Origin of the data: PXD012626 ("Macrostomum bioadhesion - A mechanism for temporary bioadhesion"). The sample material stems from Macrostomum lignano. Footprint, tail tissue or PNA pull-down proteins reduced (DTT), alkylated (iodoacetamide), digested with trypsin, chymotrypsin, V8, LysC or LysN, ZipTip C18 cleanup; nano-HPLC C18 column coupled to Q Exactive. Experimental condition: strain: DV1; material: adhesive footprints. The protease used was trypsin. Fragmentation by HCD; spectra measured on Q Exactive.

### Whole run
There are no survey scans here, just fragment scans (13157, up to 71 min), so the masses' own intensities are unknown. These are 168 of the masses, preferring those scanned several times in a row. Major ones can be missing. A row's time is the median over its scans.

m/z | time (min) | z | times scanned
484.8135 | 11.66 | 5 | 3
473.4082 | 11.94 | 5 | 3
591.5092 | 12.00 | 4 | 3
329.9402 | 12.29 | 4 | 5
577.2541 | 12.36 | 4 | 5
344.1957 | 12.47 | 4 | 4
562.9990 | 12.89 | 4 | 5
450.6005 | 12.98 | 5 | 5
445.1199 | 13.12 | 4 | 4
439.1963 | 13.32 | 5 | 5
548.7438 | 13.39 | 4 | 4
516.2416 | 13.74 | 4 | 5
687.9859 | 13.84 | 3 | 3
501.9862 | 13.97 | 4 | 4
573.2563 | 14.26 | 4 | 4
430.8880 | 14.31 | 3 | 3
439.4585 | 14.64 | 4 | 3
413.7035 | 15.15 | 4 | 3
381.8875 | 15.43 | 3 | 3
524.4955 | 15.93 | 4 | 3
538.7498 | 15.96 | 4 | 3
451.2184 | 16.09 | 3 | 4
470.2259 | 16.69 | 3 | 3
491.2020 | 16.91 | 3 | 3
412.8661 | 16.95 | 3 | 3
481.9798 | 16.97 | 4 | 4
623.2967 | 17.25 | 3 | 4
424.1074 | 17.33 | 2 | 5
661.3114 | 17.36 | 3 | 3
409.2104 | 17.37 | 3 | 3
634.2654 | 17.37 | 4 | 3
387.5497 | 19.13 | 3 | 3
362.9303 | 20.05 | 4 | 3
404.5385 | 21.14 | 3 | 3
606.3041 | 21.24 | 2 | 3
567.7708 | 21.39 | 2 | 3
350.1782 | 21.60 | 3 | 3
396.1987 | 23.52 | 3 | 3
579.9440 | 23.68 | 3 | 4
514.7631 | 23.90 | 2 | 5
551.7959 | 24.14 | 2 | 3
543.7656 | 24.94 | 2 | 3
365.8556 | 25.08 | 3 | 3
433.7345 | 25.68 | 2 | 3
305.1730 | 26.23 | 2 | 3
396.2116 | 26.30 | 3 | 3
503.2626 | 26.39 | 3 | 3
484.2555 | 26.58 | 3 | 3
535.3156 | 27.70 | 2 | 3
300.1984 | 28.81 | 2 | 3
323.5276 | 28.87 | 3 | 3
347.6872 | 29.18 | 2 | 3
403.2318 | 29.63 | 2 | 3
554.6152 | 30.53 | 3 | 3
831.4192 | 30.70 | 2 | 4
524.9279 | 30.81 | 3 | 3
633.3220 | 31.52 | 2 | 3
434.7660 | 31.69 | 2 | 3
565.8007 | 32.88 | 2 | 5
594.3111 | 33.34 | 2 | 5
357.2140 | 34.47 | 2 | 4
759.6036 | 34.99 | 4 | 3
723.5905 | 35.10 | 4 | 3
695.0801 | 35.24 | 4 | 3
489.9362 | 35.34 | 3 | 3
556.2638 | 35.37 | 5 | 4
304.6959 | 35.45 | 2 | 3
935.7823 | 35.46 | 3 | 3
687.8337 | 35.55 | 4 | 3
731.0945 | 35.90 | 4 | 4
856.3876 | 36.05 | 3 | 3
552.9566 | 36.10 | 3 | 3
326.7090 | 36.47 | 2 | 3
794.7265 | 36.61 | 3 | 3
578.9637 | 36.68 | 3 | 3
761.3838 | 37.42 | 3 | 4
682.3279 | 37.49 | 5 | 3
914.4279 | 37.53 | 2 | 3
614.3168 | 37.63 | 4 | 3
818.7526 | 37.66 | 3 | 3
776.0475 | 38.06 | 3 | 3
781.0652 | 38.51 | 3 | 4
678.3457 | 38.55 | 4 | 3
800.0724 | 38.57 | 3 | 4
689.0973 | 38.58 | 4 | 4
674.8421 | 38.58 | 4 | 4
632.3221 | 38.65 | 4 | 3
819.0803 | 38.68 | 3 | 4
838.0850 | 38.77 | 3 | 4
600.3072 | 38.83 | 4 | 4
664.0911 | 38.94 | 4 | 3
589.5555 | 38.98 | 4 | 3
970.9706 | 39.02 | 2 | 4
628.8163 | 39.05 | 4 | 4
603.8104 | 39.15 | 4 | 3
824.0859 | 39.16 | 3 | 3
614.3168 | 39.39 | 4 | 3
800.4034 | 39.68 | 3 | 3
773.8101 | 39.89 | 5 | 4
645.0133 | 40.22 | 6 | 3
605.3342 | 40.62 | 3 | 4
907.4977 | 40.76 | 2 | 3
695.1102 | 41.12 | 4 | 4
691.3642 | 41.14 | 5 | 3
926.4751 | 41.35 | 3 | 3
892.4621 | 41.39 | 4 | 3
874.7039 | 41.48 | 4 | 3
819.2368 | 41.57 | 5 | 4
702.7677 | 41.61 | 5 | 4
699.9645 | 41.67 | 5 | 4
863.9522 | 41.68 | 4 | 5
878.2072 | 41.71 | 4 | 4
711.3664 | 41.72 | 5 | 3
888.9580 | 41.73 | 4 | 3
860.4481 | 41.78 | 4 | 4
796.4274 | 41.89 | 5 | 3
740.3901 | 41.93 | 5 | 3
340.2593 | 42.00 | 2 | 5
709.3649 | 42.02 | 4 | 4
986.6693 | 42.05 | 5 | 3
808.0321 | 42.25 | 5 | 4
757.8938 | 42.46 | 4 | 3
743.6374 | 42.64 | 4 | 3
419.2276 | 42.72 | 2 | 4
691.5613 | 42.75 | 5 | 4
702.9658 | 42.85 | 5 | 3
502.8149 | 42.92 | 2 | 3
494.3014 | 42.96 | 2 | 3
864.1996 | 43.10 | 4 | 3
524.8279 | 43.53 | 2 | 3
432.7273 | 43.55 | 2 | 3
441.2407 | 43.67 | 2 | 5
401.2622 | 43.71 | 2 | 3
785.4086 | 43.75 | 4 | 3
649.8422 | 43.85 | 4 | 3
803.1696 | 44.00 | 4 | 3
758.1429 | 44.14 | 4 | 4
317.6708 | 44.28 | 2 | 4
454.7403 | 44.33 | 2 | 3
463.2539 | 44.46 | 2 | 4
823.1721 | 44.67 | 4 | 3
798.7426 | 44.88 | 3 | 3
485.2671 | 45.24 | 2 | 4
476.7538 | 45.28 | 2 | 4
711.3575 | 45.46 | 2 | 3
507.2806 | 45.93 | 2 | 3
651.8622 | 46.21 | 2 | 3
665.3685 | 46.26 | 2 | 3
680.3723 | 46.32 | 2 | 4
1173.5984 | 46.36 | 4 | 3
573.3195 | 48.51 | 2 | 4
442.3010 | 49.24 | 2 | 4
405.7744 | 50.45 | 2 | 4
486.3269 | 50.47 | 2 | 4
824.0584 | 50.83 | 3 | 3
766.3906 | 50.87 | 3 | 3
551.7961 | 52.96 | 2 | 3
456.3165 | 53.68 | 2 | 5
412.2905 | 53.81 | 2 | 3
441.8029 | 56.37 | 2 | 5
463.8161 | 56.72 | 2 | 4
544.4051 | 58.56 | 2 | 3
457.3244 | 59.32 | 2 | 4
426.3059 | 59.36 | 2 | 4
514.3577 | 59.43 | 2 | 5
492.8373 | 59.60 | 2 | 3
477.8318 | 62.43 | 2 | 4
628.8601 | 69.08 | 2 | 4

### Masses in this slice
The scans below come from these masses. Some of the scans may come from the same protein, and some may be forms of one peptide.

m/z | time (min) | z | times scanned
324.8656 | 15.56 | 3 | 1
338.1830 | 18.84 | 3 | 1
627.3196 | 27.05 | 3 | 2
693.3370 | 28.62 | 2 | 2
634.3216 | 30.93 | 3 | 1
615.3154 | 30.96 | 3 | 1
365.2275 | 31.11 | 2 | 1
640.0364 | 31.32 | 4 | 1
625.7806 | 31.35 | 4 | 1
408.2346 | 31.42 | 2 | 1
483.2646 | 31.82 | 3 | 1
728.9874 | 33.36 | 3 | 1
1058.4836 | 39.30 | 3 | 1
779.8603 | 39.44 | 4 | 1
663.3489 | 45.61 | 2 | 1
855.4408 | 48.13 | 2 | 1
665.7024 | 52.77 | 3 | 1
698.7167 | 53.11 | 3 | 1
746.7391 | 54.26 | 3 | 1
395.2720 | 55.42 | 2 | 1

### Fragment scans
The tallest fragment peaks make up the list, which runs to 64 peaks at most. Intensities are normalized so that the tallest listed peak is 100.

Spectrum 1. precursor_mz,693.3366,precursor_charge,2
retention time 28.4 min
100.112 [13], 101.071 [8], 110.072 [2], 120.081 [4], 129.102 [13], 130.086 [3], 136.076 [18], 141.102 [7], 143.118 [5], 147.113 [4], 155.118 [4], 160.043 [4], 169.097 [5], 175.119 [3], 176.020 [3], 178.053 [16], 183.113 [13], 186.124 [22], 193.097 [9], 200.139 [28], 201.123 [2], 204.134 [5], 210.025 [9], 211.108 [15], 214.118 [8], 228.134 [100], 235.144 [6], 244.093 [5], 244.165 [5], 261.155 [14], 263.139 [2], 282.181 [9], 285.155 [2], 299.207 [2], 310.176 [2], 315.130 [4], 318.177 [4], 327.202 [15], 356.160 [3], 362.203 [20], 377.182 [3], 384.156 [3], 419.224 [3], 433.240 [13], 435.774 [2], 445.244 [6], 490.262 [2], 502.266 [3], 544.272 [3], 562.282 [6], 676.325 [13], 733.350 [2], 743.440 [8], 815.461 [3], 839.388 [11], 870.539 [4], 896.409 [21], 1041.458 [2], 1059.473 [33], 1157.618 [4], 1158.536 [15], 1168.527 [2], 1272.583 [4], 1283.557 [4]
Peptide: unknown

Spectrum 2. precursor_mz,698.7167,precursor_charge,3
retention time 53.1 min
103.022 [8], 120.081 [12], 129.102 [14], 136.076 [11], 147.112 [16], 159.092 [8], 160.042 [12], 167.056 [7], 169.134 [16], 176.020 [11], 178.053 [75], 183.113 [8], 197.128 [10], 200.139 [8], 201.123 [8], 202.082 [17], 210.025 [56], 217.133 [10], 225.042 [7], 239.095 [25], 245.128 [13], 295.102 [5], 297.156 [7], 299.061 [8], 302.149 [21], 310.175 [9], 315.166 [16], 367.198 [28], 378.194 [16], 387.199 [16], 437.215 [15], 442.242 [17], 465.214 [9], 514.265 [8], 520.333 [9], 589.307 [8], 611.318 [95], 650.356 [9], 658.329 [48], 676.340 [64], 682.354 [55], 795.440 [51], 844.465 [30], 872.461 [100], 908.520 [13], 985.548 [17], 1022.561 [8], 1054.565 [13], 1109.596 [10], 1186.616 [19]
Peptide: none found

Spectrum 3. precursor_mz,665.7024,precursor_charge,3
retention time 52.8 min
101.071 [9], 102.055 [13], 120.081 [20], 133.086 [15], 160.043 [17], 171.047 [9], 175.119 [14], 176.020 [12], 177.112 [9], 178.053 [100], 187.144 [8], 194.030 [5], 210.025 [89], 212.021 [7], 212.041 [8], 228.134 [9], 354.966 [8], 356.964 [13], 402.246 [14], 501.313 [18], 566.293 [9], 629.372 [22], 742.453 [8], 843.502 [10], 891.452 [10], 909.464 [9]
Peptide: DLSHILETLETLQVVQR via the M+1 peak
Match confidence: confident, 99%
Fragment matches:
101.071 [9] "immonium Q", 102.055 [13] "immonium E", 120.081 [20] "unknown", 133.086 [15] "unknown", 160.043 [17] "unknown", 171.047 [9] "unknown", 175.119 [14] "y1", 176.020 [12] "unknown", 177.112 [9] "unknown", 178.053 [100] "unknown", 187.144 [8] "unknown", 194.030 [5] "unknown", 210.025 [89] "unknown", 212.021 [7] "unknown", 212.041 [8] "unknown", 228.134 [9] "unknown", 354.966 [8] "unknown", 356.964 [13] "unknown", 402.246 [14] "y3", 501.313 [18] "y4", 566.293 [9] "b5", 629.372 [22] "y5", 742.453 [8] "y6", 843.502 [10] "y7", 891.452 [10] "b8-H2O", 909.464 [9] "b8"

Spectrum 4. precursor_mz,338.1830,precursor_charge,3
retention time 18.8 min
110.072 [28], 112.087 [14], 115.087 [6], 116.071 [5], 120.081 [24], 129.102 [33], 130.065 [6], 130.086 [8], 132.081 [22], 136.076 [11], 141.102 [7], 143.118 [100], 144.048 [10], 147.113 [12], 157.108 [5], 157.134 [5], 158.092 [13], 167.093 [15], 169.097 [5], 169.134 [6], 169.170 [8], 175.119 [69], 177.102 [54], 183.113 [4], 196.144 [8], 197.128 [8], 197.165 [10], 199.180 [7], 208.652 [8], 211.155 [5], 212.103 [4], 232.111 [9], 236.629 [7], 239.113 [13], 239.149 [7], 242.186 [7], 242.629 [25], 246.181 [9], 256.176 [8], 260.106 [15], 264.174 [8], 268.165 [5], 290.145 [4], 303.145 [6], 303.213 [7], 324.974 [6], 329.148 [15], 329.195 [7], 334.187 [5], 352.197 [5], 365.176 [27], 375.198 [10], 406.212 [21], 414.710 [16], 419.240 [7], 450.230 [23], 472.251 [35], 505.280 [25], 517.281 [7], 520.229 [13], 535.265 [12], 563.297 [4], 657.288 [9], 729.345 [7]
Peptide: IAVH[+57.0215]C[+57.0215]TVR
Match confidence: probable, 90%
Fragment matches:
110.072 [28] "immonium H", 112.087 [14] "immonium R-NH3", 115.087 [6] "unknown", 116.071 [5] "unknown", 120.081 [24] "unknown", 129.102 [33] "unknown", 130.065 [6] "unknown", 130.086 [8] "unknown", 132.081 [22] "unknown", 136.076 [11] "unknown", 141.102 [7] "unknown", 143.118 [100] "unknown", 144.048 [10] "unknown", 147.113 [12] "unknown", 157.108 [5] "y1-H2O", 157.134 [5] "a2", 158.092 [13] "y1-NH3", 167.093 [15] "unknown", 169.097 [5] "unknown", 169.134 [6] "unknown", 169.170 [8] "unknown", 175.119 [69] "y1", 177.102 [54] "unknown", 183.113 [4] "unknown", 196.144 [8] "unknown", 197.128 [8] "unknown", 197.165 [10] "unknown", 199.180 [7] "unknown", 208.652 [8] "unknown", 211.155 [5] "unknown", 212.103 [4] "unknown", 232.111 [9] "unknown", 236.629 [7] "unknown", 239.113 [13] "unknown", 239.149 [7] "unknown", 242.186 [7] "unknown", 242.629 [25] "unknown", 246.181 [9] "unknown", 256.176 [8] "y2-H2O", 260.106 [15] "unknown", 264.174 [8] "unknown", 268.165 [5] "unknown", 290.145 [4] "unknown", 303.145 [6] "unknown", 303.213 [7] "unknown", 324.974 [6] "unknown", 329.148 [15] "unknown", 329.195 [7] "unknown", 334.187 [5] "unknown", 352.197 [5] "unknown", 365.176 [27] "y5^2", 375.198 [10] "unknown", 406.212 [21] "unknown", 414.710 [16] "y6^2", 419.240 [7] "unknown", 450.230 [23] "y7^2", 472.251 [35] "unknown", 505.280 [25] "unknown", 517.281 [7] "unknown", 520.229 [13] "unknown", 535.265 [12] "y4", 563.297 [4] "unknown", 657.288 [9] "unknown", 729.345 [7] "y5"

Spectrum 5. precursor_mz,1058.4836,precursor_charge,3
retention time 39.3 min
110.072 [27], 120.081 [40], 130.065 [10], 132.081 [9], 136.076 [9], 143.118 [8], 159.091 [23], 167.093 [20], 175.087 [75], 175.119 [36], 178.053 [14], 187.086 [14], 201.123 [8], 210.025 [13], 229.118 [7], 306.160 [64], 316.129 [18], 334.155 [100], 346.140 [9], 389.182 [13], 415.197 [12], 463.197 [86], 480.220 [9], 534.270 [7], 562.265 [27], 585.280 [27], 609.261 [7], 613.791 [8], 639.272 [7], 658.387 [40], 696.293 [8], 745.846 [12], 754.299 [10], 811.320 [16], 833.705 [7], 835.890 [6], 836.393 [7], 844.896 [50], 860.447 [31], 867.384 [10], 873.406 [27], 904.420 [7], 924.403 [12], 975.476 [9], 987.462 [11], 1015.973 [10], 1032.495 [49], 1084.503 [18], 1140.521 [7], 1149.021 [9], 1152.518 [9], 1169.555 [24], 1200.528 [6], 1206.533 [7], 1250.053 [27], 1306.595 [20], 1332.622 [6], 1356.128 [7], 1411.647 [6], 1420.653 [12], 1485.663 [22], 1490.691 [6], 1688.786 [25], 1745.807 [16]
Peptide: FWEVISDEH[+57.0215]GIDPTGTYHGDSDLQLER
Match confidence: possible, 45%
Close rivals: FWEVISDEHGID[+57.0215]PTGTYHGDSDLQLER (unlikely, 25%)
Same sequence; the site is what is uncertain.
Fragment matches (best match):
110.072 [27] "immonium H", 120.081 [40] "immonium F", 130.065 [10] "unknown", 132.081 [9] "unknown", 136.076 [9] "immonium Y", 143.118 [8] "unknown", 159.091 [23] "immonium W", 167.093 [20] "unknown", 175.087 [75] "unknown", 175.119 [36] "y1", 178.053 [14] "unknown", 187.086 [14] "unknown", 201.123 [8] "internal IS", 210.025 [13] "unknown", 229.118 [7] "internal EV", 306.160 [64] "a2", 316.129 [18] "internal WE", 334.155 [100] "b2", 346.140 [9] "unknown", 389.182 [13] "unknown", 415.197 [12] "internal WEV", 463.197 [86] "b3", 480.220 [9] "internal H[+57.0215]GID", 534.270 [7] "a4", 562.265 [27] "b4", 585.280 [27] "y10^2", 609.261 [7] "unknown", 613.791 [8] "unknown", 639.272 [7] "unknown", 658.387 [40] "y5", 696.293 [8] "unknown", 745.846 [12] "y13^2", 754.299 [10] "unknown", 811.320 [16] "unknown", 833.705 [7] "unknown", 835.890 [6] "y15-H2O^2", 836.393 [7] "y15-H2O^2 13C", 844.896 [50] "y15^2", 860.447 [31] "y7", 867.384 [10] "unknown", 873.406 [27] "unknown", 904.420 [7] "y24^3", 924.403 [12] "unknown", 975.476 [9] "y8", 987.462 [11] "y18^2", 1015.973 [10] "unknown", 1032.495 [49] "y9", 1084.503 [18] "y19^2", 1140.521 [7] "unknown", 1149.021 [9] "y20^2", 1152.518 [9] "y10-NH3", 1169.555 [24] "y10", 1200.528 [6] "b9", 1206.533 [7] "y21^2", 1250.053 [27] "y22^2", 1306.595 [20] "y23^2", 1332.622 [6] "y11", 1356.128 [7] "y24^2", 1411.647 [6] "y25-H2O^2", 1420.653 [12] "y25^2", 1485.663 [22] "b12", 1490.691 [6] "y13", 1688.786 [25] "y15", 1745.807 [16] "unknown"

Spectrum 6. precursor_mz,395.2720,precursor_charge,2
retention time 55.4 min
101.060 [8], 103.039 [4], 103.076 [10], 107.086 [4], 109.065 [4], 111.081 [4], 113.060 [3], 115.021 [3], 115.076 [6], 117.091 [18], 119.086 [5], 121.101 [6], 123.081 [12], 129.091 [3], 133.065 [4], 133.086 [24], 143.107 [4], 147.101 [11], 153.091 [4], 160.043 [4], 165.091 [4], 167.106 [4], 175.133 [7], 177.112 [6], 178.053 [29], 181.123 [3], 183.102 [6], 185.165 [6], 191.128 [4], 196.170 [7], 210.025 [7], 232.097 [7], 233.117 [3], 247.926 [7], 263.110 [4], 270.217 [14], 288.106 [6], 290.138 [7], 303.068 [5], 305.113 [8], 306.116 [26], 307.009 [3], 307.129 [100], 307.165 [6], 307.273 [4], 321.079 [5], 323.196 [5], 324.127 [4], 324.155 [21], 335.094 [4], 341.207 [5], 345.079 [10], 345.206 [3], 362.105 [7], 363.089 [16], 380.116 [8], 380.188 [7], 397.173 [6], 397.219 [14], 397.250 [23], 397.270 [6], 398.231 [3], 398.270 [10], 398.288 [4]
Peptide: unidentified

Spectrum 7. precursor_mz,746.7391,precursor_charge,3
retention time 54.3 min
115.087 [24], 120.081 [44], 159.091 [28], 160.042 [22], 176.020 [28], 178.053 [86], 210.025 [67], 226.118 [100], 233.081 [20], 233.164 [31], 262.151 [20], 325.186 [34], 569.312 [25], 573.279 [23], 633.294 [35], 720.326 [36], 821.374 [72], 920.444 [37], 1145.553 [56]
Peptide: LFFGTLLSLVPQVTSGGAGESR via the M+2 peak
Match confidence: probable, 90%
Fragment matches:
115.087 [24] "unknown", 120.081 [44] "immonium F", 159.091 [28] "unknown", 160.042 [22] "unknown", 176.020 [28] "unknown", 178.053 [86] "unknown", 210.025 [67] "unknown", 226.118 [100] "internal PQ", 233.081 [20] "unknown", 233.164 [31] "a2", 262.151 [20] "y2", 325.186 [34] "internal VPQ", 569.312 [25] "unknown", 573.279 [23] "y12^2", 633.294 [35] "y7", 720.326 [36] "y8", 821.374 [72] "y9", 920.444 [37] "y10", 1145.553 [56] "y12"

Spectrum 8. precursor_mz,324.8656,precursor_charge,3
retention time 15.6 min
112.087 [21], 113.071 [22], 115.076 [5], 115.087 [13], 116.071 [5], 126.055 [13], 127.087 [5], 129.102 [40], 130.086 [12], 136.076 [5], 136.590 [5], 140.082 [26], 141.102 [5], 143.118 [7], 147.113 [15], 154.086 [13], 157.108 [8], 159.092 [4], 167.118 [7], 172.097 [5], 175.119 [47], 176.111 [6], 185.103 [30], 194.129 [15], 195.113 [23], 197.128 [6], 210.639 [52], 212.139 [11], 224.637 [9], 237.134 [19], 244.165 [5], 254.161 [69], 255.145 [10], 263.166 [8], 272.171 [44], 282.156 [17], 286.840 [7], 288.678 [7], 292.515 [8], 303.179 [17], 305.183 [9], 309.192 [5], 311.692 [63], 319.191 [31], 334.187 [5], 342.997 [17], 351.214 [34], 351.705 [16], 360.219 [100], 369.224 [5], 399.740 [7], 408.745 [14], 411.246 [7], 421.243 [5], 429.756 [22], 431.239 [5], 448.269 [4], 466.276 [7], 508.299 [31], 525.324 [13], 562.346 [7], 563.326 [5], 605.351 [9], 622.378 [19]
Peptide: no reliable match

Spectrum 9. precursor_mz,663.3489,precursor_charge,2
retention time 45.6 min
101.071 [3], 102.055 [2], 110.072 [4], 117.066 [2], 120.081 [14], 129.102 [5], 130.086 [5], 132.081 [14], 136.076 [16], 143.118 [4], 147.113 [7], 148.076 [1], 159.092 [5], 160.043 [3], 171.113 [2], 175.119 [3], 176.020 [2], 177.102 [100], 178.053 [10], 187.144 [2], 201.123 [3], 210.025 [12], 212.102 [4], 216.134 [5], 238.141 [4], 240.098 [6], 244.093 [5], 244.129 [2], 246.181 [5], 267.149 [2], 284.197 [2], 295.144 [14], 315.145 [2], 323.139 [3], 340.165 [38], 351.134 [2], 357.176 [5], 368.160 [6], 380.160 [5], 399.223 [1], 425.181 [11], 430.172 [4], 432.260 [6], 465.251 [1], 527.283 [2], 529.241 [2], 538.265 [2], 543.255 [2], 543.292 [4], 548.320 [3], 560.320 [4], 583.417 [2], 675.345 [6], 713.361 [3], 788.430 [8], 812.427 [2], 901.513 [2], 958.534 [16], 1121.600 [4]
Peptide: [+57.0215]-FYGIIDQWVK
Match confidence: probable, 85%
Fragment matches:
101.071 [3] "immonium Q", 102.055 [2] "unknown", 110.072 [4] "unknown", 117.066 [2] "unknown", 120.081 [14] "immonium F", 129.102 [5] "y1-H2O", 130.086 [5] "y1-NH3", 132.081 [14] "unknown", 136.076 [16] "immonium Y", 143.118 [4] "internal GI-CO", 147.113 [7] "y1", 148.076 [1] "unknown", 159.092 [5] "immonium W", 160.043 [3] "unknown", 171.113 [2] "internal GI", 175.119 [3] "unknown", 176.020 [2] "unknown", 177.102 [100] "a1", 178.053 [10] "unknown", 187.144 [2] "unknown", 201.123 [3] "unknown", 210.025 [12] "unknown", 212.102 [4] "unknown", 216.134 [5] "unknown", 238.141 [4] "unknown", 240.098 [6] "unknown", 244.093 [5] "internal DQ", 244.129 [2] "unknown", 246.181 [5] "y2", 267.149 [2] "unknown", 284.197 [2] "internal GII", 295.144 [14] "unknown", 315.145 [2] "internal QW", 323.139 [3] "unknown", 340.165 [38] "a2", 351.134 [2] "unknown", 357.176 [5] "internal IDQ", 368.160 [6] "b2", 380.160 [5] "unknown", 399.223 [1] "internal GIID", 425.181 [11] "b3", 430.172 [4] "internal DQW", 432.260 [6] "y3", 465.251 [1] "unknown", 527.283 [2] "unknown", 529.241 [2] "internal DQWV", 538.265 [2] "b4", 543.255 [2] "internal IDQW", 543.292 [4] "y4-NH3", 548.320 [3] "unknown", 560.320 [4] "y4", 583.417 [2] "unknown", 675.345 [6] "y5", 713.361 [3] "unknown", 788.430 [8] "y6", 812.427 [2] "unknown", 901.513 [2] "y7", 958.534 [16] "y8", 1121.600 [4] "y9"

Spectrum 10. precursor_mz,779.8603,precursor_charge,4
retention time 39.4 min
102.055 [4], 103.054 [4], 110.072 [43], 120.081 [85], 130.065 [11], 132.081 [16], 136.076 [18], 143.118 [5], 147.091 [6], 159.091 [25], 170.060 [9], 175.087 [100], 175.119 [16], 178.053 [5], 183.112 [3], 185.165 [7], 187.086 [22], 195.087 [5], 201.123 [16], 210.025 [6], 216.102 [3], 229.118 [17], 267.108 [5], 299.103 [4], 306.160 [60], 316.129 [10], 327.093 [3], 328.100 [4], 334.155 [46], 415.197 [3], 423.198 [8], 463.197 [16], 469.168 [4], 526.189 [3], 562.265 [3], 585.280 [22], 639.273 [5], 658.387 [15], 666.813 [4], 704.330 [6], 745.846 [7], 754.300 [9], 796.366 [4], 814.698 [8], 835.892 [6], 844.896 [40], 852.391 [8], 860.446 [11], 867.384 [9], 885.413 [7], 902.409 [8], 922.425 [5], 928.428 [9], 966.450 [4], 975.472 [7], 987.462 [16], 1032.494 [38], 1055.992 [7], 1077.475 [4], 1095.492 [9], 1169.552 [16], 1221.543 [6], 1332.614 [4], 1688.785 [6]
Peptide: FWEVISDEHGIDPTGTYHGDSDLQLER
Match confidence: confident, 99%
Fragment matches:
102.055 [4] "immonium E", 103.054 [4] "unknown", 110.072 [43] "immonium H", 120.081 [85] "immonium F", 130.065 [11] "unknown", 132.081 [16] "unknown", 136.076 [18] "immonium Y", 143.118 [5] "unknown", 147.091 [6] "unknown", 159.091 [25] "immonium W", 170.060 [9] "unknown", 175.087 [100] "unknown", 175.119 [16] "y1", 178.053 [5] "unknown", 183.112 [3] "internal IS-H2O", 185.165 [7] "unknown", 187.086 [22] "unknown", 195.087 [5] "internal HG", 201.123 [16] "internal IS", 210.025 [6] "unknown", 216.102 [3] "unknown", 229.118 [17] "internal EV", 267.108 [5] "internal EH", 299.103 [4] "unknown", 306.160 [60] "a2", 316.129 [10] "internal WE", 327.093 [3] "unknown", 328.100 [4] "unknown", 334.155 [46] "b2", 415.197 [3] "internal WEV", 423.198 [8] "internal HGID", 463.197 [16] "b3", 469.168 [4] "internal SDEH", 526.189 [3] "unknown", 562.265 [3] "b4", 585.280 [22] "y10^2", 639.273 [5] "unknown", 658.387 [15] "y5", 666.813 [4] "y11^2", 704.330 [6] "y19^3", 745.846 [7] "y13^2", 754.300 [9] "unknown", 796.366 [4] "y14^2", 814.698 [8] "y22^3", 835.892 [6] "y15-H2O^2", 844.896 [40] "y15^2", 852.391 [8] "y23^3", 860.446 [11] "y7", 867.384 [9] "unknown", 885.413 [7] "y24^3", 902.409 [8] "y16^2", 922.425 [5] "unknown", 928.428 [9] "y25^3", 966.450 [4] "unknown", 975.472 [7] "y8", 987.462 [16] "y18^2", 1032.494 [38] "y9", 1055.992 [7] "y19^2", 1077.475 [4] "unknown", 1095.492 [9] "unknown", 1169.552 [16] "y10", 1221.543 [6] "y22^2", 1332.614 [4] "y11", 1688.785 [6] "y15"

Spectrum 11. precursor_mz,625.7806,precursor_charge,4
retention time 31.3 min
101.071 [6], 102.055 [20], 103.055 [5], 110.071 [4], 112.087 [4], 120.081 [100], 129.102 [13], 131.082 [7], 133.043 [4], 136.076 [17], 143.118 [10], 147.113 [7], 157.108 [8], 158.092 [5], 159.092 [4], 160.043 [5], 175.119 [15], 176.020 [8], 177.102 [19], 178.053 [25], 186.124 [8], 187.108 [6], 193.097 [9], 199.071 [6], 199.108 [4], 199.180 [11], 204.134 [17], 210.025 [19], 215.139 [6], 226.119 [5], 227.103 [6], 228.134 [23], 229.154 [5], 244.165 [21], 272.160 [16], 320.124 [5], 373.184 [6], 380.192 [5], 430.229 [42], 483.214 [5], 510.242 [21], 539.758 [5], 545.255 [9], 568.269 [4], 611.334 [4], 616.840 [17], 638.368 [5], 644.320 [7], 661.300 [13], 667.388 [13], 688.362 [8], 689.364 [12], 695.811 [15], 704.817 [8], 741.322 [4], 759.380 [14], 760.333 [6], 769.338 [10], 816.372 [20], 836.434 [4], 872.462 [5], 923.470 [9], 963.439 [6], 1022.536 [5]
Peptide: TDRHPPC[+57.0215]TLGDASEFGDVDPEGK
Match confidence: confident, 99%
Fragment matches:
101.071 [6] "unknown", 102.055 [20] "immonium E", 103.055 [5] "unknown", 110.071 [4] "immonium H", 112.087 [4] "immonium R-NH3", 120.081 [100] "immonium F", 129.102 [13] "y1-H2O", 131.082 [7] "unknown", 133.043 [4] "immonium C(cam)", 136.076 [17] "unknown", 143.118 [10] "unknown", 147.113 [7] "y1", 157.108 [8] "unknown", 158.092 [5] "unknown", 159.092 [4] "unknown", 160.043 [5] "unknown", 175.119 [15] "unknown", 176.020 [8] "unknown", 177.102 [19] "unknown", 178.053 [25] "unknown", 186.124 [8] "y2-H2O", 187.108 [6] "y2-NH3", 193.097 [9] "unknown", 199.071 [6] "b2-H2O", 199.108 [4] "internal PE-CO", 199.180 [11] "unknown", 204.134 [17] "y2", 210.025 [19] "unknown", 215.139 [6] "internal TL", 226.119 [5] "unknown", 227.103 [6] "internal PE", 228.134 [23] "unknown", 229.154 [5] "unknown", 244.165 [21] "unknown", 272.160 [16] "internal TLG", 320.124 [5] "internal FGD", 373.184 [6] "b3", 380.192 [5] "unknown", 430.229 [42] "y4", 483.214 [5] "b8^2", 510.242 [21] "b4", 539.758 [5] "b9^2", 545.255 [9] "y5", 568.269 [4] "b10^2", 611.334 [4] "unknown", 616.840 [17] "unknown", 638.368 [5] "unknown", 644.320 [7] "y6", 661.300 [13] "b12^2", 667.388 [13] "unknown", 688.362 [8] "unknown", 689.364 [12] "unknown", 695.811 [15] "b13-H2O^2", 704.817 [8] "b13^2", 741.322 [4] "unknown", 759.380 [14] "unknown", 760.333 [6] "b14-H2O^2", 769.338 [10] "b14^2", 816.372 [20] "y8", 836.434 [4] "unknown", 872.462 [5] "unknown", 923.470 [9] "unknown", 963.439 [6] "y9", 1022.536 [5] "unknown"

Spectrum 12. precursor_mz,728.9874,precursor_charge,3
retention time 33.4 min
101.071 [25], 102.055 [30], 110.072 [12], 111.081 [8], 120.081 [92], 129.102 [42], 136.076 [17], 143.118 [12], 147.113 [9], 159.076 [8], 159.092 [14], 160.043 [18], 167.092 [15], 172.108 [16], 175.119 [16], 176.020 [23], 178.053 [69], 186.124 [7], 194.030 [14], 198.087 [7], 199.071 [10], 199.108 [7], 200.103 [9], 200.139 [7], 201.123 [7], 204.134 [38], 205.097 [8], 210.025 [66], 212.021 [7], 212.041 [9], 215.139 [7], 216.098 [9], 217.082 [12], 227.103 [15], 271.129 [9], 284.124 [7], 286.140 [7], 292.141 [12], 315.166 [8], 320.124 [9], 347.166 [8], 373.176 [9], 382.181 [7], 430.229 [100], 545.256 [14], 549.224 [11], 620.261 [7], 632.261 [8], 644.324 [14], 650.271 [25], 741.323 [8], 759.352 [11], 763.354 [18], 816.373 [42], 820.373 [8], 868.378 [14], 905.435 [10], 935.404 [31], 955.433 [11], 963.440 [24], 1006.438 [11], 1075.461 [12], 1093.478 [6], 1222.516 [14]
Relative to scan 11, the neutral mass is about 315.15 Da lighter. The peaks in common include scan 11's y1, y2, y4, y5, y6, y8 and y9. Moved by the same mass, divided by the ion's charge: that scan's b9^2 to 382.18 (b6^2 here).
Peptide: H[+57.0215]PPC[+57.0215]TLGDASEFGDVDPEGK
Match confidence: likely, 65%
Close rivals: [+57.0215]-HPPC[+57.0215]TLGDASEFGDVDPEGK (unlikely, 5%)
Same sequence; the site is what is uncertain.
Fragment matches (best match):
101.071 [25] "unknown", 102.055 [30] "immonium E", 110.072 [12] "immonium H", 111.081 [8] "unknown", 120.081 [92] "immonium F", 129.102 [42] "y1-H2O", 136.076 [17] "unknown", 143.118 [12] "unknown", 147.113 [9] "y1", 159.076 [8] "internal AS", 159.092 [14] "unknown", 160.043 [18] "unknown", 167.092 [15] "y3^2", 172.108 [16] "unknown", 175.119 [16] "unknown", 176.020 [23] "unknown", 178.053 [69] "unknown", 186.124 [7] "y2-H2O", 194.030 [14] "unknown", 198.087 [7] "unknown", 199.071 [10] "internal SE-H2O", 199.108 [7] "internal PE-CO", 200.103 [9] "unknown", 200.139 [7] "unknown", 201.123 [7] "unknown", 204.134 [38] "y2", 205.097 [8] "internal FG", 210.025 [66] "unknown", 212.021 [7] "unknown", 212.041 [9] "unknown", 215.139 [7] "internal TL", 216.098 [9] "unknown", 217.082 [12] "internal SE", 227.103 [15] "internal PE", 271.129 [9] "unknown", 284.124 [7] "internal PEG", 286.140 [7] "internal LGD", 292.141 [12] "b2", 315.166 [8] "y3-H2O", 320.124 [9] "internal FGD", 347.166 [8] "unknown", 373.176 [9] "b6-H2O^2", 382.181 [7] "b6^2", 430.229 [100] "y4", 545.256 [14] "y5", 549.224 [11] "b4", 620.261 [7] "unknown", 632.261 [8] "b5-H2O", 644.324 [14] "y6", 650.271 [25] "b5", 741.323 [8] "unknown", 759.352 [11] "y7", 763.354 [18] "b6", 816.373 [42] "y8", 820.373 [8] "b7", 868.378 [14] "unknown", 905.435 [10] "unknown", 935.404 [31] "b8", 955.433 [11] "unknown", 963.440 [24] "y9", 1006.438 [11] "b9", 1075.461 [12] "b10-H2O", 1093.478 [6] "b10", 1222.516 [14] "b11"

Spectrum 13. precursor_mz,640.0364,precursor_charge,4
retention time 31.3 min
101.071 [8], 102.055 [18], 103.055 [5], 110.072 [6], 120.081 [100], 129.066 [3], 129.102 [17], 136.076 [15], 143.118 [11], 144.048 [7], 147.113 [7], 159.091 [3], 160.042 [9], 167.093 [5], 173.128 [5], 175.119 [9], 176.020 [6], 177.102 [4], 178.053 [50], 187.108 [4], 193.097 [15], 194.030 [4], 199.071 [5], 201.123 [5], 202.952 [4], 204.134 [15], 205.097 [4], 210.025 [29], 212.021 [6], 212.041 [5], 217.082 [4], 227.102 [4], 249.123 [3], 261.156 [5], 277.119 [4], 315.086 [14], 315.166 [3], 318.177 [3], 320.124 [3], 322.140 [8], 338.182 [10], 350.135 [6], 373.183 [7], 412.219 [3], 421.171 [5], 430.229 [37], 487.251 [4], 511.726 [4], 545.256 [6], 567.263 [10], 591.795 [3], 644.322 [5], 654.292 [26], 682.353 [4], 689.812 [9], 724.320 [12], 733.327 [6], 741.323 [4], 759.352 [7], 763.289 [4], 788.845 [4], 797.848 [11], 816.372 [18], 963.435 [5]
Against scan 11, the neutral mass is about 57.02 Da heavier. The peaks in common include that scan's b3, y1, y2, y4, y5, y6, y8 and y9. Shifted by that mass, divided by the ion's charge: scan 11's b4 to 567.26, b8^2 to 511.73, b12^2 to 689.81, b13^2 to 733.33, b14^2 to 797.85.
Peptide: TDRH[+57.0215]PPC[+57.0215]TLGDASEFGDVDPEGK
Match confidence: probable, 85%
Fragment matches:
101.071 [8] "unknown", 102.055 [18] "immonium E", 103.055 [5] "unknown", 110.072 [6] "immonium H", 120.081 [100] "immonium F", 129.066 [3] "unknown", 129.102 [17] "y1-H2O", 136.076 [15] "unknown", 143.118 [11] "unknown", 144.048 [7] "unknown", 147.113 [7] "y1", 159.091 [3] "unknown", 160.042 [9] "unknown", 167.093 [5] "y3^2", 173.128 [5] "unknown", 175.119 [9] "unknown", 176.020 [6] "unknown", 177.102 [4] "internal FG-CO", 178.053 [50] "unknown", 187.108 [4] "y2-NH3", 193.097 [15] "unknown", 194.030 [4] "unknown", 199.071 [5] "b2-H2O", 201.123 [5] "unknown", 202.952 [4] "unknown", 204.134 [15] "y2", 205.097 [4] "internal FG", 210.025 [29] "unknown", 212.021 [6] "unknown", 212.041 [5] "unknown", 217.082 [4] "b2", 227.102 [4] "internal PE", 249.123 [3] "internal EF-CO", 261.156 [5] "unknown", 277.119 [4] "internal EF", 315.086 [14] "unknown", 315.166 [3] "y3-H2O", 318.177 [3] "unknown", 320.124 [3] "internal FGD", 322.140 [8] "unknown", 338.182 [10] "unknown", 350.135 [6] "unknown", 373.183 [7] "b3", 412.219 [3] "y4-H2O", 421.171 [5] "internal SEFG", 430.229 [37] "y4", 487.251 [4] "unknown", 511.726 [4] "b8^2", 545.256 [6] "y5", 567.263 [10] "b4", 591.795 [3] "unknown", 644.322 [5] "y6", 654.292 [26] "b11^2", 682.353 [4] "unknown", 689.812 [9] "b12^2", 724.320 [12] "b13-H2O^2", 733.327 [6] "b13^2", 741.323 [4] "unknown", 759.352 [7] "y7", 763.289 [4] "unknown", 788.845 [4] "b14-H2O^2", 797.848 [11] "b14^2", 816.372 [18] "y8", 963.435 [5] "y9"

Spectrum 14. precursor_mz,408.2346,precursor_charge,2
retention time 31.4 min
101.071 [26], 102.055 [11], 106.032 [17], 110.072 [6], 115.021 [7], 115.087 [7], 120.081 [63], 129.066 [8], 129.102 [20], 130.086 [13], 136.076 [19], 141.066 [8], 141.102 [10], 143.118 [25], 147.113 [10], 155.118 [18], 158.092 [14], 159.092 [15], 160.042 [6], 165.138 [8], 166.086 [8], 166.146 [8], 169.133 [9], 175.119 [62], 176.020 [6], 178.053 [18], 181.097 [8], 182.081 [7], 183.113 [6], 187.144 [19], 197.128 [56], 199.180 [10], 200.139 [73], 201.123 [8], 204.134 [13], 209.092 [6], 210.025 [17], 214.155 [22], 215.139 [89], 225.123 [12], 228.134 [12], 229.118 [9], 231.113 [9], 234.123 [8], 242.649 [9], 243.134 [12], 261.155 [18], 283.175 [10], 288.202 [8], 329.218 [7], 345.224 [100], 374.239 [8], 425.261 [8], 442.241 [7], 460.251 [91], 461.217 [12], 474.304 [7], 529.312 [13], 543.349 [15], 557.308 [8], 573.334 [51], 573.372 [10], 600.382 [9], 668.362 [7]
Peptide: ELIDGLR
Match confidence: probable, 85%
Fragment matches:
101.071 [26] "unknown", 102.055 [11] "a1", 106.032 [17] "unknown", 110.072 [6] "unknown", 115.021 [7] "unknown", 115.087 [7] "unknown", 120.081 [63] "unknown", 129.066 [8] "unknown", 129.102 [20] "unknown", 130.086 [13] "unknown", 136.076 [19] "unknown", 141.066 [8] "unknown", 141.102 [10] "unknown", 143.118 [25] "unknown", 147.113 [10] "unknown", 155.118 [18] "unknown", 158.092 [14] "y1-NH3", 159.092 [15] "unknown", 160.042 [6] "unknown", 165.138 [8] "unknown", 166.086 [8] "unknown", 166.146 [8] "unknown", 169.133 [9] "unknown", 175.119 [62] "y1", 176.020 [6] "unknown", 178.053 [18] "unknown", 181.097 [8] "unknown", 182.081 [7] "unknown", 183.113 [6] "unknown", 187.144 [19] "unknown", 197.128 [56] "unknown", 199.180 [10] "unknown", 200.139 [73] "unknown", 201.123 [8] "unknown", 204.134 [13] "unknown", 209.092 [6] "unknown", 210.025 [17] "unknown", 214.155 [22] "unknown", 215.139 [89] "a2", 225.123 [12] "b2-H2O", 228.134 [12] "unknown", 229.118 [9] "unknown", 231.113 [9] "unknown", 234.123 [8] "unknown", 242.649 [9] "unknown", 243.134 [12] "b2", 261.155 [18] "unknown", 283.175 [10] "unknown", 288.202 [8] "y2", 329.218 [7] "unknown", 345.224 [100] "y3", 374.239 [8] "unknown", 425.261 [8] "unknown", 442.241 [7] "y4-H2O", 460.251 [91] "y4", 461.217 [12] "unknown", 474.304 [7] "unknown", 529.312 [13] "unknown", 543.349 [15] "unknown", 557.308 [8] "unknown", 573.334 [51] "y5", 573.372 [10] "unknown", 600.382 [9] "unknown", 668.362 [7] "unknown"

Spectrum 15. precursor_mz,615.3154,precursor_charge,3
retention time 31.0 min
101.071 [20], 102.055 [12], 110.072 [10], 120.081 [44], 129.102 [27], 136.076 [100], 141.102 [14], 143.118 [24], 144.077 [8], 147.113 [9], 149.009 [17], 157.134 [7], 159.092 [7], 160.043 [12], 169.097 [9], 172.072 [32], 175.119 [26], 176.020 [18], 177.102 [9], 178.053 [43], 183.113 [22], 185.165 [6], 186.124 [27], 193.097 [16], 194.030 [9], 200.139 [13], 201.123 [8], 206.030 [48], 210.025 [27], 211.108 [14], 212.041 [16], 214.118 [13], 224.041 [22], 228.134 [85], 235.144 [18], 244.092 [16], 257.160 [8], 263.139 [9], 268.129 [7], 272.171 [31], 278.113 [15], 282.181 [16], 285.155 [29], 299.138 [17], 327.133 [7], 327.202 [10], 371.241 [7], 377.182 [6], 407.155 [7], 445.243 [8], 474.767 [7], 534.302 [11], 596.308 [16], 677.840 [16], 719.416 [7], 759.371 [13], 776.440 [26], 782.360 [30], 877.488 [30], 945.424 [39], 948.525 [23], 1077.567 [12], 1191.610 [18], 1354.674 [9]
Peptide: INVYYNEATGGKYVPR
Match confidence: confident, 99%
Fragment matches:
101.071 [20] "unknown", 102.055 [12] "immonium E", 110.072 [10] "unknown", 120.081 [44] "unknown", 129.102 [27] "unknown", 136.076 [100] "immonium Y", 141.102 [14] "unknown", 143.118 [24] "unknown", 144.077 [8] "unknown", 147.113 [9] "unknown", 149.009 [17] "unknown", 157.134 [7] "unknown", 159.092 [7] "unknown", 160.043 [12] "unknown", 169.097 [9] "unknown", 172.072 [32] "unknown", 175.119 [26] "y1", 176.020 [18] "unknown", 177.102 [9] "unknown", 178.053 [43] "unknown", 183.113 [22] "unknown", 185.165 [6] "unknown", 186.124 [27] "y3^2", 193.097 [16] "unknown", 194.030 [9] "unknown", 200.139 [13] "a2", 201.123 [8] "unknown", 206.030 [48] "unknown", 210.025 [27] "unknown", 211.108 [14] "b2-NH3", 212.041 [16] "unknown", 214.118 [13] "internal NV", 224.041 [22] "unknown", 228.134 [85] "b2", 235.144 [18] "internal VY-CO", 244.092 [16] "internal NE", 257.160 [8] "unknown", 263.139 [9] "internal VY", 268.129 [7] "unknown", 272.171 [31] "y2", 278.113 [15] "internal YN", 282.181 [16] "unknown", 285.155 [29] "unknown", 299.138 [17] "internal YY-CO", 327.133 [7] "internal YY", 327.202 [10] "b3", 371.241 [7] "y3", 377.182 [6] "internal NVY", 407.155 [7] "internal YNE", 445.243 [8] "unknown", 474.767 [7] "y9^2", 534.302 [11] "y4", 596.308 [16] "y11^2", 677.840 [16] "y12^2", 719.416 [7] "y6", 759.371 [13] "y13^2", 776.440 [26] "y7", 782.360 [30] "unknown", 877.488 [30] "y8", 945.424 [39] "unknown", 948.525 [23] "y9", 1077.567 [12] "y10", 1191.610 [18] "y11", 1354.674 [9] "y12"

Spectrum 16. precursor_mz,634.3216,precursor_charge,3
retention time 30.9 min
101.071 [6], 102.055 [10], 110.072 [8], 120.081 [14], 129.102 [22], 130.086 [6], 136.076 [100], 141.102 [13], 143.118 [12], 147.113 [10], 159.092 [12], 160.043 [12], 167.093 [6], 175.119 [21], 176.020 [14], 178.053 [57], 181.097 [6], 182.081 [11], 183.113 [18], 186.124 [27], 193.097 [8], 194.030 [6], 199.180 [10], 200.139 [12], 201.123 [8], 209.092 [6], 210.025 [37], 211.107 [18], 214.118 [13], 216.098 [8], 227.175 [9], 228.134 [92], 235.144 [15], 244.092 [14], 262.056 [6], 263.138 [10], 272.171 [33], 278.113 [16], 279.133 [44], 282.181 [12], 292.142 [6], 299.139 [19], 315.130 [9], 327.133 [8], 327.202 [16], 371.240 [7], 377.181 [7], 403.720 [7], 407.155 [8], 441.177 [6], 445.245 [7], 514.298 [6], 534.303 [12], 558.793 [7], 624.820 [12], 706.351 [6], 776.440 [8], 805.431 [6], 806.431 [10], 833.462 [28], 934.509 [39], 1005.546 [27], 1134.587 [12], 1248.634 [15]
Against scan 15, this peptide measures about 57.02 Da heavier. The peaks in common include that scan's b2, b3, y1, y2, y3, y3^2 and y4. Shifted by that mass: that scan's y6 to 776.44, y7 to 833.46, y8 to 934.51, y9 to 1005.55, y10 to 1134.59.
Peptide: INVYYNEATGGK[+57.0215]YVPR
Match confidence: likely, 75%
Fragment matches:
101.071 [6] "unknown", 102.055 [10] "immonium E", 110.072 [8] "unknown", 120.081 [14] "unknown", 129.102 [22] "unknown", 130.086 [6] "unknown", 136.076 [100] "immonium Y", 141.102 [13] "unknown", 143.118 [12] "unknown", 147.113 [10] "unknown", 159.092 [12] "unknown", 160.043 [12] "unknown", 167.093 [6] "unknown", 175.119 [21] "y1", 176.020 [14] "unknown", 178.053 [57] "unknown", 181.097 [6] "unknown", 182.081 [11] "unknown", 183.113 [18] "unknown", 186.124 [27] "y3^2", 193.097 [8] "unknown", 194.030 [6] "unknown", 199.180 [10] "unknown", 200.139 [12] "a2", 201.123 [8] "unknown", 209.092 [6] "unknown", 210.025 [37] "unknown", 211.107 [18] "b2-NH3", 214.118 [13] "internal NV", 216.098 [8] "internal TGG", 227.175 [9] "unknown", 228.134 [92] "b2", 235.144 [15] "internal VY-CO", 244.092 [14] "internal NE", 262.056 [6] "unknown", 263.138 [10] "internal VY", 272.171 [33] "y2", 278.113 [16] "internal YN", 279.133 [44] "unknown", 282.181 [12] "unknown", 292.142 [6] "unknown", 299.139 [19] "internal YY-CO", 315.130 [9] "internal NEA", 327.133 [8] "internal YY", 327.202 [16] "b3", 371.240 [7] "y3", 377.181 [7] "internal NVY", 403.720 [7] "unknown", 407.155 [8] "internal YNE", 441.177 [6] "internal YYN", 445.245 [7] "unknown", 514.298 [6] "unknown", 534.303 [12] "y4", 558.793 [7] "y10-H2O^2", 624.820 [12] "y11^2", 706.351 [6] "y12^2", 776.440 [8] "y6", 805.431 [6] "unknown", 806.431 [10] "unknown", 833.462 [28] "y7", 934.509 [39] "y8", 1005.546 [27] "y9", 1134.587 [12] "y10", 1248.634 [15] "y11"

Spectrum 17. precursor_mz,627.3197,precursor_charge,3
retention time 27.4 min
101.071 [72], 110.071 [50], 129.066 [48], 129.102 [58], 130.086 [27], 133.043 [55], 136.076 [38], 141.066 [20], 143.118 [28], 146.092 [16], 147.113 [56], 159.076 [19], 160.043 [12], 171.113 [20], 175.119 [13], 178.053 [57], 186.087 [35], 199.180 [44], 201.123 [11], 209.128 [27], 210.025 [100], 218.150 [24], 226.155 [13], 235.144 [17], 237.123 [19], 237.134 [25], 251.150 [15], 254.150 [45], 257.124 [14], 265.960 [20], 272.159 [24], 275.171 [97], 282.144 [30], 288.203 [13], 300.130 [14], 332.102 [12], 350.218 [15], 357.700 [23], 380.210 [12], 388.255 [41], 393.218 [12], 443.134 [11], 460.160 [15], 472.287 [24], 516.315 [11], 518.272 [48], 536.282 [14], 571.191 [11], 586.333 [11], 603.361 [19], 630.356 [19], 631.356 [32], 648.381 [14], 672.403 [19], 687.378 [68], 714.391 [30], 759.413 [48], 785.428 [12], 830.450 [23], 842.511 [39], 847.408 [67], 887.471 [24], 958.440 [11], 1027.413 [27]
Peptide: [+57.0215]-EIVHLQAGQC[+57.0215]GNQIGAK
Match confidence: unlikely, 20%
Close rivals: [+57.0215]-EIVHIQAGQC[+57.0215]GNQIGAK (unlikely, 20%); EIVH[+57.0215]LQAGQC[+57.0215]GNQIGAK (unlikely, 15%); E[+57.0215]IVHLQAGQC[+57.0215]GNQIGAK (unlikely, 15%)
Fragment matches (best match):
101.071 [72] "immonium Q", 110.071 [50] "immonium H", 129.066 [48] "internal AG", 129.102 [58] "y1-H2O", 130.086 [27] "y1-NH3", 133.043 [55] "immonium C(cam)", 136.076 [38] "unknown", 141.066 [20] "unknown", 143.118 [28] "internal IG-CO", 146.092 [16] "unknown", 147.113 [56] "y1", 159.076 [19] "a1", 160.043 [12] "unknown", 171.113 [20] "internal IG", 175.119 [13] "unknown", 178.053 [57] "unknown", 186.087 [35] "internal GQ", 199.180 [44] "unknown", 201.123 [11] "y2-NH3", 209.128 [27] "unknown", 210.025 [100] "unknown", 218.150 [24] "y2", 226.155 [13] "unknown", 235.144 [17] "unknown", 237.123 [19] "unknown", 237.134 [25] "internal VH", 251.150 [15] "internal HL", 254.150 [45] "unknown", 257.124 [14] "internal QAG", 265.960 [20] "unknown", 272.159 [24] "a2", 275.171 [97] "y3", 282.144 [30] "b2-H2O", 288.203 [13] "unknown", 300.130 [14] "internal GNQ", 332.102 [12] "internal C[+57.0215]GN", 350.218 [15] "internal IVH", 357.700 [23] "unknown", 380.210 [12] "b6-H2O^2", 388.255 [41] "y4", 393.218 [12] "unknown", 443.134 [11] "unknown", 460.160 [15] "internal QC[+57.0215]GN", 472.287 [24] "unknown", 516.315 [11] "y5", 518.272 [48] "b4-H2O", 536.282 [14] "b4", 571.191 [11] "unknown", 586.333 [11] "unknown", 603.361 [19] "unknown", 630.356 [19] "y6", 631.356 [32] "b5-H2O", 648.381 [14] "unknown", 672.403 [19] "unknown", 687.378 [68] "y7", 714.391 [30] "unknown", 759.413 [48] "b6-H2O", 785.428 [12] "unknown", 830.450 [23] "b7-H2O", 842.511 [39] "unknown", 847.408 [67] "y8", 887.471 [24] "b8-H2O", 958.440 [11] "y9-NH3", 1027.413 [27] "unknown"

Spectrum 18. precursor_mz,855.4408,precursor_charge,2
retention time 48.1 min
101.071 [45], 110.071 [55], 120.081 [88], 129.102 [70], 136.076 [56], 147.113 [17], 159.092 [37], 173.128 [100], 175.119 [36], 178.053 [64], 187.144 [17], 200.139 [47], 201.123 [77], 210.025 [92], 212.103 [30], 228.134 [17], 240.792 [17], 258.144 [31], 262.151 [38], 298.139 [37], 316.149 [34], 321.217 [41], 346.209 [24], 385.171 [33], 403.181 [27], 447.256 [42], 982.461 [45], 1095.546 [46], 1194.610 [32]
Peptide: SLDSLVLDC[+57.0215]FLTAQK
Match confidence: confident, 99%
Fragment matches:
101.071 [45] "immonium Q", 110.071 [55] "unknown", 120.081 [88] "immonium F", 129.102 [70] "y1-H2O", 136.076 [56] "unknown", 147.113 [17] "y1", 159.092 [37] "unknown", 173.128 [100] "a2", 175.119 [36] "unknown", 178.053 [64] "unknown", 187.144 [17] "unknown", 200.139 [47] "unknown", 201.123 [77] "b2", 210.025 [92] "unknown", 212.103 [30] "unknown", 228.134 [17] "unknown", 240.792 [17] "unknown", 258.144 [31] "y2-NH3", 262.151 [38] "unknown", 298.139 [37] "b3-H2O", 316.149 [34] "b3", 321.217 [41] "unknown", 346.209 [24] "y3", 385.171 [33] "b4-H2O", 403.181 [27] "b4", 447.256 [42] "y4", 982.461 [45] "y8", 1095.546 [46] "y9", 1194.610 [32] "y10"

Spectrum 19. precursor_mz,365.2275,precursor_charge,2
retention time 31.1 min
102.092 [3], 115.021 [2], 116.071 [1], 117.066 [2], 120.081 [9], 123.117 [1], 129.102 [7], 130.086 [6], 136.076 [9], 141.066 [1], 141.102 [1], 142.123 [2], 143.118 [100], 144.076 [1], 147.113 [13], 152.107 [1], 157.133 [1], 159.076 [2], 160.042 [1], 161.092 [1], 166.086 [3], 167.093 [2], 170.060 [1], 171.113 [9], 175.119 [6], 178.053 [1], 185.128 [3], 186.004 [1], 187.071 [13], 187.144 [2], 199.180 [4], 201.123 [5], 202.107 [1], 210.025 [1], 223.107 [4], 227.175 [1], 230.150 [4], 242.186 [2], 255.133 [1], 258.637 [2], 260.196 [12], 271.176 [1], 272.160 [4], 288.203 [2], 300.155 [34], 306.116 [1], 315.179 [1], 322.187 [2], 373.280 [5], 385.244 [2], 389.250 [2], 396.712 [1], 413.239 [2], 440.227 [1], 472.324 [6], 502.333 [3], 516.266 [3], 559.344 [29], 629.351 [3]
Peptide: GIGELIK
Match confidence: probable, 95%
Fragment matches:
102.092 [3] "unknown", 115.021 [2] "unknown", 116.071 [1] "unknown", 117.066 [2] "unknown", 120.081 [9] "unknown", 123.117 [1] "unknown", 129.102 [7] "y1-H2O", 130.086 [6] "y1-NH3", 136.076 [9] "unknown", 141.066 [1] "unknown", 141.102 [1] "unknown", 142.123 [2] "unknown", 143.118 [100] "a2", 144.076 [1] "unknown", 147.113 [13] "y1", 152.107 [1] "unknown", 157.133 [1] "unknown", 159.076 [2] "internal GE-CO", 160.042 [1] "unknown", 161.092 [1] "unknown", 166.086 [3] "unknown", 167.093 [2] "unknown", 170.060 [1] "unknown", 171.113 [9] "b2", 175.119 [6] "unknown", 178.053 [1] "unknown", 185.128 [3] "unknown", 186.004 [1] "unknown", 187.071 [13] "internal GE", 187.144 [2] "unknown", 199.180 [4] "internal LI-CO", 201.123 [5] "unknown", 202.107 [1] "unknown", 210.025 [1] "unknown", 223.107 [4] "unknown", 227.175 [1] "internal LI", 230.150 [4] "unknown", 242.186 [2] "y2-H2O", 255.133 [1] "unknown", 258.637 [2] "unknown", 260.196 [12] "y2", 271.176 [1] "unknown", 272.160 [4] "unknown", 288.203 [2] "unknown", 300.155 [34] "internal IGE", 306.116 [1] "unknown", 315.179 [1] "unknown", 322.187 [2] "unknown", 373.280 [5] "y3", 385.244 [2] "unknown", 389.250 [2] "unknown", 396.712 [1] "unknown", 413.239 [2] "internal IGEL", 440.227 [1] "unknown", 472.324 [6] "unknown", 502.333 [3] "unknown", 516.266 [3] "unknown", 559.344 [29] "y5", 629.351 [3] "unknown"

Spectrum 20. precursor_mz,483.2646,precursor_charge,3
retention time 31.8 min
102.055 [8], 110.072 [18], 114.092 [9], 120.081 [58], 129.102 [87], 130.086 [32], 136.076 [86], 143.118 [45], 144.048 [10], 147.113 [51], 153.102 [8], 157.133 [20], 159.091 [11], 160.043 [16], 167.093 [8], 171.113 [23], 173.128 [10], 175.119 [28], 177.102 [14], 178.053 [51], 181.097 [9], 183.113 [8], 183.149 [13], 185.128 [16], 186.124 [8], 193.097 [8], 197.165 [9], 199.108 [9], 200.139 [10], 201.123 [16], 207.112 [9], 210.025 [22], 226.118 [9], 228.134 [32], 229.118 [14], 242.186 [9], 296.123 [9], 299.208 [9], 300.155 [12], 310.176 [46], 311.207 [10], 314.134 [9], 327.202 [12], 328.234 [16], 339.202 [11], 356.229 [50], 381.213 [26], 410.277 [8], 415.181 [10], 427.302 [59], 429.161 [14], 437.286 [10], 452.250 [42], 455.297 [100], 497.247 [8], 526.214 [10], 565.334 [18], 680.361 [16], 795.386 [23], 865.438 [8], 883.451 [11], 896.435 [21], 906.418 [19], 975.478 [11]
Peptide: KGGLVPTDDLAAYK
Match confidence: confident, 99%
Fragment matches:
102.055 [8] "unknown", 110.072 [18] "unknown", 114.092 [9] "unknown", 120.081 [58] "unknown", 129.102 [87] "y1-H2O", 130.086 [32] "y1-NH3", 136.076 [86] "immonium Y", 143.118 [45] "internal GL-CO", 144.048 [10] "unknown", 147.113 [51] "y1", 153.102 [8] "unknown", 157.133 [20] "internal LA-CO", 159.091 [11] "unknown", 160.043 [16] "unknown", 167.093 [8] "unknown", 171.113 [23] "internal GL", 173.128 [10] "unknown", 175.119 [28] "unknown", 177.102 [14] "unknown", 178.053 [51] "unknown", 181.097 [9] "internal PT-H2O", 183.113 [8] "unknown", 183.149 [13] "unknown", 185.128 [16] "internal LA", 186.124 [8] "b2", 193.097 [8] "unknown", 197.165 [9] "unknown", 199.108 [9] "internal PT", 200.139 [10] "unknown", 201.123 [16] "internal DL-CO", 207.112 [9] "unknown", 210.025 [22] "unknown", 226.118 [9] "b3-NH3", 228.134 [32] "internal GGL", 229.118 [14] "internal DL", 242.186 [9] "unknown", 296.123 [9] "internal PTD-H2O", 299.208 [9] "unknown", 300.155 [12] "internal DLA", 310.176 [46] "y2", 311.207 [10] "unknown", 314.134 [9] "internal PTD", 327.202 [12] "b7^2", 328.234 [16] "a4", 339.202 [11] "b4-NH3", 356.229 [50] "b4", 381.213 [26] "y3", 410.277 [8] "unknown", 415.181 [10] "internal DDLA", 427.302 [59] "a5", 429.161 [14] "internal PTDD", 437.286 [10] "b5-H2O", 452.250 [42] "y4", 455.297 [100] "b5", 497.247 [8] "y9^2", 526.214 [10] "unknown", 565.334 [18] "y5", 680.361 [16] "y6", 795.386 [23] "y7", 865.438 [8] "b9-H2O", 883.451 [11] "b9", 896.435 [21] "y8", 906.418 [19] "unknown", 975.478 [11] "y9-H2O"

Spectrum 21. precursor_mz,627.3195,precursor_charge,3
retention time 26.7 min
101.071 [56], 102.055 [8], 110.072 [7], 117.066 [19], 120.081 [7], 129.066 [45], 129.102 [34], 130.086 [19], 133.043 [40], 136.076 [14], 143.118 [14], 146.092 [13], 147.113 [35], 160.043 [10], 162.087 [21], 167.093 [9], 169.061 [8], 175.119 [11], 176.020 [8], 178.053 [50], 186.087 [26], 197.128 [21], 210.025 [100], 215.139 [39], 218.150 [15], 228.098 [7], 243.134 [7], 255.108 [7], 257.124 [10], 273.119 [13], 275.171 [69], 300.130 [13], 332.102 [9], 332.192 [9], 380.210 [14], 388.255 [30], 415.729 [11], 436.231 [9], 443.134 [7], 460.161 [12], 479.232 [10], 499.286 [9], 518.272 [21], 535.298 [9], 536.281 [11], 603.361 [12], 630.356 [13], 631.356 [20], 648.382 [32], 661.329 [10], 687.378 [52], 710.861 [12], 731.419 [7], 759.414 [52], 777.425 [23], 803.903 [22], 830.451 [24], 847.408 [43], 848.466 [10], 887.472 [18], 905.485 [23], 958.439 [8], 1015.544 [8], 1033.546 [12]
Peptide: EIVH[+57.0215]LQAGQC[+57.0215]GNQIGAK
Match confidence: unlikely, 35%
Close rivals: EIVH[+57.0215]IQAGQC[+57.0215]GNQIGAK (unlikely, 35%)
Mass alone cannot separate the I and L versions.
Fragment matches (best match):
101.071 [56] "immonium Q", 102.055 [8] "a1", 110.072 [7] "immonium H", 117.066 [19] "unknown", 120.081 [7] "unknown", 129.066 [45] "internal AG", 129.102 [34] "y1-H2O", 130.086 [19] "y1-NH3", 133.043 [40] "immonium C(cam)", 136.076 [14] "unknown", 143.118 [14] "unknown", 146.092 [13] "unknown", 147.113 [35] "y1", 160.043 [10] "unknown", 162.087 [21] "unknown", 167.093 [9] "unknown", 169.061 [8] "unknown", 175.119 [11] "unknown", 176.020 [8] "unknown", 178.053 [50] "unknown", 186.087 [26] "internal GQ", 197.128 [21] "unknown", 210.025 [100] "unknown", 215.139 [39] "a2", 218.150 [15] "y2", 228.098 [7] "unknown", 243.134 [7] "b2", 255.108 [7] "unknown", 257.124 [10] "internal QAG", 273.119 [13] "unknown", 275.171 [69] "y3", 300.130 [13] "internal GNQ", 332.102 [9] "internal C[+57.0215]GN", 332.192 [9] "unknown", 380.210 [14] "b6-H2O^2", 388.255 [30] "y4", 415.729 [11] "b7-H2O^2", 436.231 [9] "internal H[+57.0215]LQ", 443.134 [7] "unknown", 460.161 [12] "internal QC[+57.0215]GN", 479.232 [10] "unknown", 499.286 [9] "y5-NH3", 518.272 [21] "b4-H2O", 535.298 [9] "internal VH[+57.0215]LQ", 536.281 [11] "b4", 603.361 [12] "unknown", 630.356 [13] "y6", 631.356 [20] "b5-H2O", 648.382 [32] "unknown", 661.329 [10] "unknown", 687.378 [52] "y7", 710.861 [12] "unknown", 731.419 [7] "unknown", 759.414 [52] "b6-H2O", 777.425 [23] "b6", 803.903 [22] "unknown", 830.451 [24] "b7-H2O", 847.408 [43] "y8", 848.466 [10] "b7", 887.472 [18] "b8-H2O", 905.485 [23] "b8", 958.439 [8] "y9-NH3", 1015.544 [8] "unknown", 1033.546 [12] "b9"

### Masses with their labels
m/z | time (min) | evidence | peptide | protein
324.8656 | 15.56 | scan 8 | no label | -
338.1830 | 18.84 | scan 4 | IAVH[+57.0215]C[+57.0215]TVR | 60S ribosomal protein L11 (A0A1I8HJC5)
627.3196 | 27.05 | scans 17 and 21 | EIVH[+57.0215]LQAGQC[+57.0215]GNQIGAK (only a guess) | Tubulin beta chain (A0A1I8FZR8), if the peptide is right
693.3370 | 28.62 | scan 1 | no label | -
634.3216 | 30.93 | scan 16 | INVYYNEATGGK[+57.0215]YVPR (uncertain) | Tubulin beta chain (A0A1I8FZR8), if the peptide is right
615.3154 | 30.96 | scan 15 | INVYYNEATGGKYVPR | Tubulin beta chain (A0A1I8FZR8)
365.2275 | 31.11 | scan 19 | GIGELIK | Reverse transcriptase domain-containing protein (A0A1I8I7C3)
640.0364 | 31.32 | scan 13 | TDRH[+57.0215]PPC[+57.0215]TLGDASEFGDVDPEGK | Reverse transcriptase domain-containing protein (A0A1I8I7C3)
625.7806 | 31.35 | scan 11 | TDRHPPC[+57.0215]TLGDASEFGDVDPEGK | Reverse transcriptase domain-containing protein (A0A1I8I7C3)
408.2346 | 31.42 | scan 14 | ELIDGLR | Uncharacterized protein (A0A267DLM2)
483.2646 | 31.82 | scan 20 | KGGLVPTDDLAAYK | Glutathione transferase (A0A267ELD5)
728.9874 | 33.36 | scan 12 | H[+57.0215]PPC[+57.0215]TLGDASEFGDVDPEGK (uncertain) | Reverse transcriptase domain-containing protein (A0A1I8I7C3), if the peptide is right
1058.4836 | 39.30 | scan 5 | FWEVISDEH[+57.0215]GIDPTGTYHGDSDLQLER (only a guess) | Tubulin beta chain (A0A1I8FZR8), if the peptide is right
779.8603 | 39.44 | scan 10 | FWEVISDEHGIDPTGTYHGDSDLQLER | Tubulin beta chain (A0A1I8FZR8)
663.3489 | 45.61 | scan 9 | [+57.0215]-FYGIIDQWVK | Glutathione transferase (A0A267ELD5)
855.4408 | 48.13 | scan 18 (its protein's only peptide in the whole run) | SLDSLVLDC[+57.0215]FLTAQK | Uncharacterized protein (A0A267EE12) (rests on one peptide)
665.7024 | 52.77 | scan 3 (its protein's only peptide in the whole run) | DLSHILETLETLQVVQR via the M+1 peak | Dynein axonemal heavy chain 2 (A0A1I8GHU8) (rests on one peptide)
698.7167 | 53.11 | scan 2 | no label | -
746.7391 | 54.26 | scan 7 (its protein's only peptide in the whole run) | LFFGTLLSLVPQVTSGGAGESR via the M+2 peak | Dynein axonemal heavy chain 2 (A0A1I8GHU8) (rests on one peptide)
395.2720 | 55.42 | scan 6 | no label | -

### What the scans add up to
- Scans 3 and 7: 2 peptides of Dynein axonemal heavy chain 2 (A0A1I8GHU8). These scans cover residues 1542-1558 and 4234-4255 of its 4532 residues.
- Scans 9 and 20: 2 peptides of Glutathione transferase (BOX15_Mlig024113g1, A0A267ELD5). These scans cover residues 145-158 and 201-210 of its 279 residues.
- Scans 10 and 15: 2 peptides of Tubulin beta chain (A0A1I8FZR8). These scans cover residues 80-122 of its 503 residues. Scans 5, 16, 17 and 21 may belong here too.
- Scans 11, 13 and 19: 2 peptides of Reverse transcriptase domain-containing protein (A0A1I8I7C3). These scans cover residues 724-746 and 974-980 of its 2047 residues. Scan 12 may belong here too.